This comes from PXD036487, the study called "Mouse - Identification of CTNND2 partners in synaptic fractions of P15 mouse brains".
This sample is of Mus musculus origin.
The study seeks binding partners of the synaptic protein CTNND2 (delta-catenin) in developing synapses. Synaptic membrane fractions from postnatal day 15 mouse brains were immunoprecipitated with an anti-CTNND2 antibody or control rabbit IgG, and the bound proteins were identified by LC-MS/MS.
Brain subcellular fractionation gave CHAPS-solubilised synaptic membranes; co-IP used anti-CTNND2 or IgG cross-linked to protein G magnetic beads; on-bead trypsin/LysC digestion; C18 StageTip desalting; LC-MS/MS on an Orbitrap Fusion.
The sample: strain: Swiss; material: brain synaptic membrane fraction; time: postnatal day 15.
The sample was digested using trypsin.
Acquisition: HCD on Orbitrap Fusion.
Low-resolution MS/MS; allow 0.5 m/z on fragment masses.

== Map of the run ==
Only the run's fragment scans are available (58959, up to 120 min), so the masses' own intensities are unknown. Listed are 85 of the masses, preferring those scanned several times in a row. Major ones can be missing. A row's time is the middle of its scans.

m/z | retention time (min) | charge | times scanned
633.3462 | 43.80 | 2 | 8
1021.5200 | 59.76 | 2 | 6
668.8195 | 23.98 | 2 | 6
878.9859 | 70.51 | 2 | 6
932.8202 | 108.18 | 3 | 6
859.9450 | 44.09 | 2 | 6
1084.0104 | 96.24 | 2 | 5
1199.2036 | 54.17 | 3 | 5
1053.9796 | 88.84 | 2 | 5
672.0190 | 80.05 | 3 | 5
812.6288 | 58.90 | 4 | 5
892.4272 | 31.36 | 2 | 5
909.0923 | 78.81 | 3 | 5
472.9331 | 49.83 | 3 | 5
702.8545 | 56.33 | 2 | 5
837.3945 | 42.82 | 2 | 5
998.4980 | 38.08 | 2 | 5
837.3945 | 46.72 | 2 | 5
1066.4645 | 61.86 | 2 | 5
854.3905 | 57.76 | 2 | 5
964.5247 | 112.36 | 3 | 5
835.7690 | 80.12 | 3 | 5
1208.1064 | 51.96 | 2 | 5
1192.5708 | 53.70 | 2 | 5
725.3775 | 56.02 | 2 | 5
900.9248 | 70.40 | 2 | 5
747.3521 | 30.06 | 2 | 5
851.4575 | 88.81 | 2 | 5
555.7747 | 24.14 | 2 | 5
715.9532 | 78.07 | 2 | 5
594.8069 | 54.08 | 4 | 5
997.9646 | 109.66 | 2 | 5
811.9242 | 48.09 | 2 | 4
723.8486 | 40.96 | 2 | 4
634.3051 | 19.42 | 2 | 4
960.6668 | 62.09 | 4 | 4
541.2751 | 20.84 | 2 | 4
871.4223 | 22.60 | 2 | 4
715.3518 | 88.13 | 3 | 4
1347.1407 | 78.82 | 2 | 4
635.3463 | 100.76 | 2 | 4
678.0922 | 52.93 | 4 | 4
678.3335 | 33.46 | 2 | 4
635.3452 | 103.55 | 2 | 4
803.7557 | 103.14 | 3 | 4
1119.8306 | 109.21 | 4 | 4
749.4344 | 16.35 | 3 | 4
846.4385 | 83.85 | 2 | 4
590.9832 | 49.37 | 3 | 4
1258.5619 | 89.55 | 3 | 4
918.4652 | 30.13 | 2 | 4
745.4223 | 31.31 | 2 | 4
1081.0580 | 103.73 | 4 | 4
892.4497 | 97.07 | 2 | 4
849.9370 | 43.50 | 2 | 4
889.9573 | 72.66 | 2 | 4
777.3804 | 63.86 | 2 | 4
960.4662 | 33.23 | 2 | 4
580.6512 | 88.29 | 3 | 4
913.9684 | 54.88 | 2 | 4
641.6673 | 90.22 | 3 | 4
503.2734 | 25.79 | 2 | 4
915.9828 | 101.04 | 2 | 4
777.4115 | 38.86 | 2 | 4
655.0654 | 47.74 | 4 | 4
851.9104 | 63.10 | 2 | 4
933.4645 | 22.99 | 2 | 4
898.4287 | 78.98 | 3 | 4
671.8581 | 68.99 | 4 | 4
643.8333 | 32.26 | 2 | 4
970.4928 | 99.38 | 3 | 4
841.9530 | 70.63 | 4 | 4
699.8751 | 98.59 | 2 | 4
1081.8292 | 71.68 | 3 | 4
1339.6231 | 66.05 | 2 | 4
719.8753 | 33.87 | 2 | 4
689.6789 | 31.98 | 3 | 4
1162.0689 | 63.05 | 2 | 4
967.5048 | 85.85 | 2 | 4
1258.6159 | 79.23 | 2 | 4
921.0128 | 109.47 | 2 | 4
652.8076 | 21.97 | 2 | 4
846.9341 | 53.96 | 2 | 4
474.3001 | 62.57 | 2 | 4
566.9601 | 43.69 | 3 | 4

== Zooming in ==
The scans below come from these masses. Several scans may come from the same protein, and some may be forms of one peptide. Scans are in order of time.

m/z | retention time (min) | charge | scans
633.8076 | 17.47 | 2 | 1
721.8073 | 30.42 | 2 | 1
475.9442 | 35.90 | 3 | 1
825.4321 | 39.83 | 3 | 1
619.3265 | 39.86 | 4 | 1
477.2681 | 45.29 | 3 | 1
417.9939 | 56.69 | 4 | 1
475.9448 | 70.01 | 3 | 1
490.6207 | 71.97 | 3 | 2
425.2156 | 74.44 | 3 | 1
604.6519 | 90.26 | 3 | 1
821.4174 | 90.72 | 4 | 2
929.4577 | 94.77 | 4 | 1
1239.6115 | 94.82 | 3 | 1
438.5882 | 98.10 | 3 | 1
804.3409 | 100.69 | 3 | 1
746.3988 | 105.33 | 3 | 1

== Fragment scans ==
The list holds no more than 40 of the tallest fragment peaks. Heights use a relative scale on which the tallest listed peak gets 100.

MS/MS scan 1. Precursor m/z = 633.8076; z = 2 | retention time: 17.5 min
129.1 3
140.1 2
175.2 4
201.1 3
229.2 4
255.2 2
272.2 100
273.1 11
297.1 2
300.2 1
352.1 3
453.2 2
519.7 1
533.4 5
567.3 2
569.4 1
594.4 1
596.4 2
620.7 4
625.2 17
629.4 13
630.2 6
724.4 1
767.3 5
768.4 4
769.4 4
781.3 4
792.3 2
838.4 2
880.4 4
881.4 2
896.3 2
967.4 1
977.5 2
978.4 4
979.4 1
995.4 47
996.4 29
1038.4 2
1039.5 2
Assignment: VEAENTHVDPR
Estimated confidence: 99%
From: Cadherin-10 (Cdh10, P70408)
Fragment matches:
mz,ion
175.2,y1
201.1,a2
229.2,b2
255.2,y2-NH3
272.2,y2 or a3
300.2,b3
781.3,b7
880.4,b8
881.4,b8 iso1
977.5,b9-H2O
978.4,b9-NH3
979.4,b9-NH3 iso1
995.4,b9
996.4,b9 iso1
1038.4,y9

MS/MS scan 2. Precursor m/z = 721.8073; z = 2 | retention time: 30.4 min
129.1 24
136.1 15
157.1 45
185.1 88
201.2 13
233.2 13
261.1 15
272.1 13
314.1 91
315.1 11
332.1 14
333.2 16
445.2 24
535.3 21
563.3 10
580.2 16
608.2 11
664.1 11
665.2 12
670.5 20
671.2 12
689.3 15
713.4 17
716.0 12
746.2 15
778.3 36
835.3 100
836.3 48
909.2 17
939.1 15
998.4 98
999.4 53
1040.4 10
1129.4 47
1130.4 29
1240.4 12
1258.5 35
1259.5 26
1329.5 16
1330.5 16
Assignment: LAEMYGGGESDKDA
Estimated confidence: 99%
From: Cadherin-10 (Cdh10, P70408)
Fragment matches:
mz,ion
136.1,imm Y
157.1,a2
185.1,b2
314.1,b3
333.2,y3
445.2,b4
535.3,y5
580.2,a5
608.2,b5
664.1,y6
665.2,b6 or y13++
778.3,y8
835.3,y9
836.3,y9 iso1
998.4,y10
999.4,y10 iso1
1129.4,y11
1130.4,y11 iso1
1240.4,y12-H2O
1258.5,y12
1259.5,y12 iso1
1329.5,y13
1330.5,y13 iso1

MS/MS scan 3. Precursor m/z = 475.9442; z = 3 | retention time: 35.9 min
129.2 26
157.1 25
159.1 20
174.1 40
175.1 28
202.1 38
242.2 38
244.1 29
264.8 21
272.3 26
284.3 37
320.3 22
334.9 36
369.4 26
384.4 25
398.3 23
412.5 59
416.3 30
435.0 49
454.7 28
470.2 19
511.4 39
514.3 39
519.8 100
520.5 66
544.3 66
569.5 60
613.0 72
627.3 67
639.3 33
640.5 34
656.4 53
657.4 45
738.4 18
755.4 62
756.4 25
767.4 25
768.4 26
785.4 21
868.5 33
Assignment: NSSVGLIQLNRPK
Estimated confidence: 99%
From: Enoyl-CoA hydratase, mitochondrial (Echs1, Q8BH95)
Fragment matches:
mz,ion
174.1,a2
202.1,b2
244.1,y2
435.0,y7++
470.2,parent-H2O+++
514.3,y4
519.8,y9++
569.5,y10++
613.0,y11++
627.3,y5
640.5,b12++
656.4,y12++
738.4,y6-NH3
755.4,y6
756.4,y6 iso1
868.5,y7

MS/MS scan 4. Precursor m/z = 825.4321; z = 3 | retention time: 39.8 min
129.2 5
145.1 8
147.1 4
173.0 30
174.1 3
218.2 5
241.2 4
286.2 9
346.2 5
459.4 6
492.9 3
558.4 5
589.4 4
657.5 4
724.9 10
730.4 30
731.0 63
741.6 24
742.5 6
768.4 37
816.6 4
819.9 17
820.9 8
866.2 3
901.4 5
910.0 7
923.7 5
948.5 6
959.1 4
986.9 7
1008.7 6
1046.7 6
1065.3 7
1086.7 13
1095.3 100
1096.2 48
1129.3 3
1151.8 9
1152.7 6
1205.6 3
Assignment: TALPNMNRENKEQYQVVIQAK
Estimated confidence: 99%
From: Cadherin-10 (Cdh10, P70408)
Fragment matches:
mz,ion
129.2,y1-H2O
145.1,a2
147.1,y1
173.0,b2
218.2,y2
286.2,b3
346.2,y3
459.4,y4
558.4,y5
657.5,y6
730.4,y18+++
768.4,y19+++
948.5,y8
959.1,b16++
1008.7,b17++
1046.7,y17++
1065.3,b18++
1095.3,y18++
1129.3,b19++
1151.8,y19++
1205.6,y10

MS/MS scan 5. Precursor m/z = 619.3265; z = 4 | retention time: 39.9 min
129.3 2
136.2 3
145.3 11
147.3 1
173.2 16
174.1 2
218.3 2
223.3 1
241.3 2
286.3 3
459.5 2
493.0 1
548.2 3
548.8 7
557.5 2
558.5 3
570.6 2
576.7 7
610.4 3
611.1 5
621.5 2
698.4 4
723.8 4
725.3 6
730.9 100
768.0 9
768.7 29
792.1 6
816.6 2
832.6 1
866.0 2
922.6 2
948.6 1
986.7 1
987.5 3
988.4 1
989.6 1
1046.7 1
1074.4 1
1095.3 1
The same neutral mass as scan 4, in a different charge state and at about the same time. Recurring here: that scan's b2, b3, y2, y5 and y18+++.
Assignment: TALPNMNRENKEQYQVVIQAK
Estimated confidence: 99%
From: Cadherin-10 (Cdh10, P70408)
Fragment matches:
mz,ion
136.2,imm Y
145.3,a2
173.2,b2
218.3,y2
286.3,b3
558.5,y5
610.4,b6-H2O
698.4,y17+++
730.9,y18+++
792.1,y20+++

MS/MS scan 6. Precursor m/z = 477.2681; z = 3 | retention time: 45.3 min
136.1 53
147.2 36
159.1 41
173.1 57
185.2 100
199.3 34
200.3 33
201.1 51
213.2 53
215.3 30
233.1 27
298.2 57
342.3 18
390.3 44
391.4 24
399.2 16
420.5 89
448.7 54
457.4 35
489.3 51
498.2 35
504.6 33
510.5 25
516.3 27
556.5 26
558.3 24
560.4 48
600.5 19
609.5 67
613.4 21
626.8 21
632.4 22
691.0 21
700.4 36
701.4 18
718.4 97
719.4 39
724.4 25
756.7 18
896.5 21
Assignment: VLESSPVGTAVGSVK
Estimated confidence: 99%
From: Cadherin-10 (Cdh10, P70408)
Fragment matches:
mz,ion
147.2,y1
185.2,a2
213.2,b2
215.3,b4++
342.3,b3
390.3,y4
489.3,y5
498.2,b5-H2O
516.3,b5
560.4,y6
600.5,y13-H2O++
609.5,y13++
613.4,b6
718.4,y8
719.4,y8 iso1
896.5,y10-H2O

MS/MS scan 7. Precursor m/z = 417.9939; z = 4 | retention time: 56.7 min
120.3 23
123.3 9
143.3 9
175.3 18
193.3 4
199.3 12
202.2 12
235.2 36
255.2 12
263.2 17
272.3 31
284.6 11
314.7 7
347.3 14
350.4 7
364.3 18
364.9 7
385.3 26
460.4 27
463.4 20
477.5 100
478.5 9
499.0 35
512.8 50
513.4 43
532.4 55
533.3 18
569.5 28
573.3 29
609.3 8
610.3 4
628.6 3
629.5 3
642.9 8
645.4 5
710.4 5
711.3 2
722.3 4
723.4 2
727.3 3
Assignment: SRRDIVPEALFLPR
Estimated confidence: 99%
From: Cadherin-6 (Cdh6, P97326)
Fragment matches:
mz,ion
120.3,imm F
175.3,y1
193.3,y3++
255.2,y2-NH3
272.3,y2
364.3,b6++
385.3,y3
477.5,b8++
499.0,b13+++
512.8,b9++
532.4,y4
533.3,y4 iso1
569.5,b10++
642.9,b11++
645.4,y5
710.4,b6-NH3
711.3,b6-NH3 iso1
727.3,b6

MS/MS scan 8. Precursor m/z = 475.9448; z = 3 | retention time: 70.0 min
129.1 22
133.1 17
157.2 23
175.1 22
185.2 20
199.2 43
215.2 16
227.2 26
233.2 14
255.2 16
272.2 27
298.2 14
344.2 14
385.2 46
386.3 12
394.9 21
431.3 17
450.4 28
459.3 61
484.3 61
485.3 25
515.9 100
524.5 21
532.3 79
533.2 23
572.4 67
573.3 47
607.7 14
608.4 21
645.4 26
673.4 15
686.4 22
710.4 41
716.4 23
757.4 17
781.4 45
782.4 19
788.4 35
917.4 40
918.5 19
Relative to scan 7, this peptide measures about 243.13 Da lighter. Recurring here: scan 7's y1, y4 and y5. Shifted by that mass: scan 7's b6 to 484.3 (b4 here).
Assignment: RDIVPEALFLPR
Estimated confidence: 99%
From: Cadherin-6 (Cdh6, P97326)
Fragment matches:
mz,ion
129.1,a1
157.2,y1-H2O
175.1,y1
255.2,y2-NH3 or b2-NH3
272.2,y2 or b2
385.2,y3 or b3
484.3,b4
485.3,b4 iso1
532.3,y4
533.2,y4 iso1
645.4,y5
710.4,b6
716.4,y6
781.4,b7
782.4,b7 iso1

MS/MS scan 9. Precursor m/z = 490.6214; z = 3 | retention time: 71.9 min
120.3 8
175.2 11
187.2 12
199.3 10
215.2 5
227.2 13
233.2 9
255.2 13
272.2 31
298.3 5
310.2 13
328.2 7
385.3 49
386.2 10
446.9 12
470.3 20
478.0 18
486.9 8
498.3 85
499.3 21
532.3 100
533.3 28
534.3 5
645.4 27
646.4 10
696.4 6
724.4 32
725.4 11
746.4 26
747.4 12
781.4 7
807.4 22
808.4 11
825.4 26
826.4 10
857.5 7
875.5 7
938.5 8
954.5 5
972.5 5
Assignment: RDIIPETLFIPR
Estimated confidence: 99%
From: Cadherin-10 (Cdh10, P70408)
Fragment matches:
mz,ion
175.2,y1
255.2,b2-NH3 or y2-NH3
272.2,y2 or b2
298.3,b5++
385.3,y3 or b3
478.0,y8-H2O++
486.9,y8++
498.3,b4
499.3,b4 iso1
532.3,y4
533.3,y4 iso1
645.4,y5
646.4,y5 iso1
696.4,a6
724.4,b6
725.4,b6 iso1
746.4,y6
747.4,y6 iso1
807.4,b7-H2O
808.4,b7-H2O iso1
825.4,b7
826.4,b7 iso1
857.5,y7-H2O
875.5,y7
938.5,b8
954.5,y8-H2O
972.5,y8

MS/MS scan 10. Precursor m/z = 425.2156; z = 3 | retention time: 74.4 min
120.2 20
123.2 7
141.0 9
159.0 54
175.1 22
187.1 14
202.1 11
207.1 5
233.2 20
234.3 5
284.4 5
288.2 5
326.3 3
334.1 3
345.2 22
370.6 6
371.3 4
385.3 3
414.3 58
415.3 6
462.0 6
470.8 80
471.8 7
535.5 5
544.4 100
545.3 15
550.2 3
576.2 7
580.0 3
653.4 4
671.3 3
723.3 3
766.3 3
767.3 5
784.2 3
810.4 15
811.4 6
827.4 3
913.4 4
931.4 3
Assignment: DAFLSFFRDR
Estimated confidence: 99%
From: Alanine--tRNA ligase, mitochondrial (Aars2, Q14CH7)
Fragment matches:
mz,ion
120.2,imm F
159.0,a2
175.1,y1
187.1,b2
334.1,b3
414.3,y6++
470.8,y7++
544.4,y8++
550.2,b9++
576.2,y4-NH3
580.0,y9++
810.4,b7-H2O or y6-NH3
827.4,y6

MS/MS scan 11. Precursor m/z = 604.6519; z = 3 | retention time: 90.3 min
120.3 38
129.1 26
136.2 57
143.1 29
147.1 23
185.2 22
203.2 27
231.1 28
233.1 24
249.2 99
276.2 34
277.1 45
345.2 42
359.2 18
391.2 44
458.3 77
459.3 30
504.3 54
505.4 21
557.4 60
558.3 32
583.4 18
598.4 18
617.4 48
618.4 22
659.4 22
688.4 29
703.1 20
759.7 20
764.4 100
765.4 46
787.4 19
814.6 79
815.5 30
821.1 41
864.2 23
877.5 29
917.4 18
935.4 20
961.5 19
Assignment: YILSGDGAGTLFIIDEK
Estimated confidence: 99%
From: Cadherin-10 (Cdh10, P70408)
Fragment matches:
mz,ion
120.3,imm F
129.1,y1-H2O
136.2,imm Y
147.1,y1
249.2,a2
276.2,y2
277.1,b2
391.2,y3
504.3,y4
505.4,y4 iso1
598.4,b12++
617.4,y5
618.4,y5 iso1
659.4,y13-H2O++
688.4,b7-H2O
764.4,y6
765.4,y6 iso1
877.5,y7
935.4,b10
961.5,y8-NH3

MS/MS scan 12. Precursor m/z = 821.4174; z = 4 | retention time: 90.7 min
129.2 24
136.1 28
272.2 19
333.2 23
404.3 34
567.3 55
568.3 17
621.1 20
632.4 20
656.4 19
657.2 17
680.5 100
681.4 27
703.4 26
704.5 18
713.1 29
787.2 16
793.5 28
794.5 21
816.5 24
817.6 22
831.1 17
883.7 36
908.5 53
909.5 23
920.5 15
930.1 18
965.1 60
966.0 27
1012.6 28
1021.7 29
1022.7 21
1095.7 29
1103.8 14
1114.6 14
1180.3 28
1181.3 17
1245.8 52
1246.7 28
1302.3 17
Assignment: VKKPVIAAVNGYALGGGCE[Dehydrated]LAM[Oxidation]MCDIIYAGEK
Estimated confidence: 20%
Lower-ranked matches: VKKPVIAAVNGYALGGGCE[Dehydrated]LAMM[Oxidation]CDIIYAGEK (confidence 10%); VKKPVIAAVNGYALGGGCELAM[Oxidation]MCD[Dehydrated]IIYAGEK (confidence 5%); something unlisted (confidence 65%)
The site of the modification is ambiguous.
From: Enoyl-CoA hydratase, mitochondrial (Echs1, Q8BH95), if the peptide is right
Fragment matches, assuming the first:
mz,ion
129.2,y1-H2O
136.1,imm Y
333.2,y3
404.3,y4
567.3,y5
568.3,y5 iso1
621.1,b12++
656.4,b13++
680.5,y6
681.4,y6 iso1
713.1,b14++
793.5,y7
831.1,b25+++
908.5,y8
909.5,y8 iso1
930.1,y18++
1103.8,y21++
1245.8,b25++
1302.3,b26++

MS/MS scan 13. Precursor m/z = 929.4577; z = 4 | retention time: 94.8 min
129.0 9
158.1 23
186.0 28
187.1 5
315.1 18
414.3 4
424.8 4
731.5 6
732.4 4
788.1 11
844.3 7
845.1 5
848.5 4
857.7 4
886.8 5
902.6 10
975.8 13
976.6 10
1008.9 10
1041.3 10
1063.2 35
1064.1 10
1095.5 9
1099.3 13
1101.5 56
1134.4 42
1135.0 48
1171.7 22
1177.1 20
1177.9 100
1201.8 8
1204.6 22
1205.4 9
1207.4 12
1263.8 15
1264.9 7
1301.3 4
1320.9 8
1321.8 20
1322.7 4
Assignment: NAEVDYRIIDGDGTDMFDIITEKDTQEGIITVK
Estimated confidence: 90%
From: Cadherin-10 (Cdh10, P70408)
Fragment matches:
mz,ion
129.0,y1-H2O
158.1,a2
186.0,b2
315.1,b3
414.3,b4
424.8,b7++
731.5,y13++
788.1,y14++
844.3,y15++
848.5,b7
975.8,y17++
1008.9,y27+++
1041.3,y18++
1063.2,y28+++
1101.5,y29+++
1134.4,y30+++
1177.9,y21++ or b21++
1263.8,y23++
1320.9,y24++

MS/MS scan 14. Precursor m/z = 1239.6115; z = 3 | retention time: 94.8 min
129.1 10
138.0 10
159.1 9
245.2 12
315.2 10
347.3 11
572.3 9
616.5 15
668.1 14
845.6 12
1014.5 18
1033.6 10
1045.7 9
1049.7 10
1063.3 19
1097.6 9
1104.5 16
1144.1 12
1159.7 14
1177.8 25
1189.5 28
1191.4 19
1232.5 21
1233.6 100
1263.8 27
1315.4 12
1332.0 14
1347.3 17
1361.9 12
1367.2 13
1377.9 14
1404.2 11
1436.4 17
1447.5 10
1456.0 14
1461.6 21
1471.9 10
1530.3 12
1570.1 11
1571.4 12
Assignment: NAEVDYRIIDGDGTDMFDIITEKDTQEGIITVK as its M+2 isotope
Estimated confidence: 90%
From: Cadherin-10 (Cdh10, P70408)
Fragment matches:
mz,ion
129.1,y1-H2O
315.2,b3
347.3,y3
616.5,y11++
1014.5,b18++
1177.8,y21++ or b21++
1189.5,b10
1263.8,y23++
1377.9,y25++
1461.6,y13

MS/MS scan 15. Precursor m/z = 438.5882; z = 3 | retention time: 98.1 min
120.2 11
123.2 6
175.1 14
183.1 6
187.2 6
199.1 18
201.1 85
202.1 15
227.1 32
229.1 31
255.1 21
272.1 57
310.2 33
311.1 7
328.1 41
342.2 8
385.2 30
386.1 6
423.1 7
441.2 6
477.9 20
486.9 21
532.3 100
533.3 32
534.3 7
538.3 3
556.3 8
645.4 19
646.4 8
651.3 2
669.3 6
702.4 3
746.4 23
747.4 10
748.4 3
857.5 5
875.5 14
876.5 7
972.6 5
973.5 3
Compared with scan 9, this peptide measures about 156.10 Da lighter. Shared peaks include scan 9's y1, y4, y5, y6, y7, y8 and y8++. Shifted by that mass: that scan's b4 to 342.2 (b3 here), b7 to 669.3 (b6 here).
Assignment: DIIPETLFIPR
Estimated confidence: 99%
From: Cadherin-10 (Cdh10, P70408)
Fragment matches:
mz,ion
120.2,imm F
175.1,y1
201.1,a2
229.1,b2
255.1,y2-NH3
272.1,y2
342.2,b3
385.2,y3
386.1,y3 iso1
477.9,y8-H2O++
486.9,y8++
532.3,y4
533.3,y4 iso1
645.4,y5
646.4,y5 iso1
651.3,b6-H2O
669.3,b6
746.4,y6
747.4,y6 iso1
857.5,y7-H2O
875.5,y7
876.5,y7 iso1
972.6,y8
973.5,y8 iso1

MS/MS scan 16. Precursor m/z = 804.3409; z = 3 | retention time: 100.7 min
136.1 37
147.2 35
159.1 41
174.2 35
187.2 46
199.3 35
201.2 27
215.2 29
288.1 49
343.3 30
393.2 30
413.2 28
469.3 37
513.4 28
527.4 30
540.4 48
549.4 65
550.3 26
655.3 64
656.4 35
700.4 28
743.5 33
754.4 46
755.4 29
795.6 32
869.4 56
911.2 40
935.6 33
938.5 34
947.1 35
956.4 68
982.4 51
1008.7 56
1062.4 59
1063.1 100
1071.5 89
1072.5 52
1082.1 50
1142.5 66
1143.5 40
Assignment: [Acetyl]-MNPPEGASEEGGAADSDVDAFFR
Estimated confidence: 90%
From: Isoform 7 of Kalirin (Kalrn, A2CG49-7)
Fragment matches:
mz,ion
174.2,b1
288.1,b2
469.3,y3
527.4,y9-H2O++
540.4,y4
655.3,y5
656.4,y5 iso1
754.4,y6
755.4,y6 iso1
869.4,y7
956.4,y8
1062.4,y21++
1071.5,y9
1072.5,y9 iso1
1142.5,y10
1143.5,y10 iso1

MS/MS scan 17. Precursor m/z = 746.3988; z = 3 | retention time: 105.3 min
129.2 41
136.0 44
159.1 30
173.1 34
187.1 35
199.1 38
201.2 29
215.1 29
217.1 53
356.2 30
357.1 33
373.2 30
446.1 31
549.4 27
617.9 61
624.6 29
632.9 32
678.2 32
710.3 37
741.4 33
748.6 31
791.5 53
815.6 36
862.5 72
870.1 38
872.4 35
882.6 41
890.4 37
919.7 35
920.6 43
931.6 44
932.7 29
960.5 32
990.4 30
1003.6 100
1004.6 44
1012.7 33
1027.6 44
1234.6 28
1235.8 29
Assignment: ALRSDFLSLPFQAIECSLAR
Estimated confidence: 90%
From: Tudor and KH domain-containing protein (Tdrkh, Q80VL1)
Fragment matches:
mz,ion
215.1,b4++
446.1,y4
549.4,y5
617.9,y11++
624.6,b11++
678.2,y6
791.5,y7
862.5,y8
872.4,b8-H2O
890.4,b8
990.4,y9
1003.6,b9
1004.6,b9 iso1
1234.6,y11

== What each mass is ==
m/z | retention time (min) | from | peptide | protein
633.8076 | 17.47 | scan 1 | VEAENTHVDPR | Cdh10
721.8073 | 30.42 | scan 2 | LAEMYGGGESDKDA | Cdh10
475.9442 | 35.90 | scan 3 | NSSVGLIQLNRPK | Echs1
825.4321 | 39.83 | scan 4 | TALPNMNRENKEQYQVVIQAK | Cdh10
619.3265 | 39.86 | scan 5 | TALPNMNRENKEQYQVVIQAK | Cdh10
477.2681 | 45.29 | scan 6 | VLESSPVGTAVGSVK | Cdh10
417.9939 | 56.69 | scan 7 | SRRDIVPEALFLPR | Cdh6
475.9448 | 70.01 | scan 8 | RDIVPEALFLPR | Cdh6
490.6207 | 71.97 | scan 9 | RDIIPETLFIPR | Cdh10
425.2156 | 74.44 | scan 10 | DAFLSFFRDR | Aars2
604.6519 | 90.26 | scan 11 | YILSGDGAGTLFIIDEK | Cdh10
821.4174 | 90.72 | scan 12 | VKKPVIAAVNGYALGGGCE[Dehydrated]LAM[Oxidation]MCDIIYAGEK (only a guess) | Echs1, if the peptide is right
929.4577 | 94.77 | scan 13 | NAEVDYRIIDGDGTDMFDIITEKDTQEGIITVK | Cdh10
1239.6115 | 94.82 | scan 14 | NAEVDYRIIDGDGTDMFDIITEKDTQEGIITVK as its M+2 isotope | Cdh10
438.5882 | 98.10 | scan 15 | DIIPETLFIPR | Cdh10
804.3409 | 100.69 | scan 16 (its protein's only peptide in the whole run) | [Acetyl]-MNPPEGASEEGGAADSDVDAFFR | Kalrn (rests on one peptide)
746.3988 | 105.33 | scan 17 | ALRSDFLSLPFQAIECSLAR | Tdrkh

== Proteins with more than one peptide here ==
- Scans 1, 2, 4, 5, 6, 9, 11, 13, 14 and 15: 8 peptides of Cadherin-10 (Cdh10, P70408). These scans cover residues 91-107, 220-240, 278-292, 301-333, 348-358, 688-699 and 775-788 of its 788 residues.
- Scans 7 and 8: 2 peptides of Cadherin-6 (Cdh6, P97326). These scans cover residues 688-701 of its 790 residues.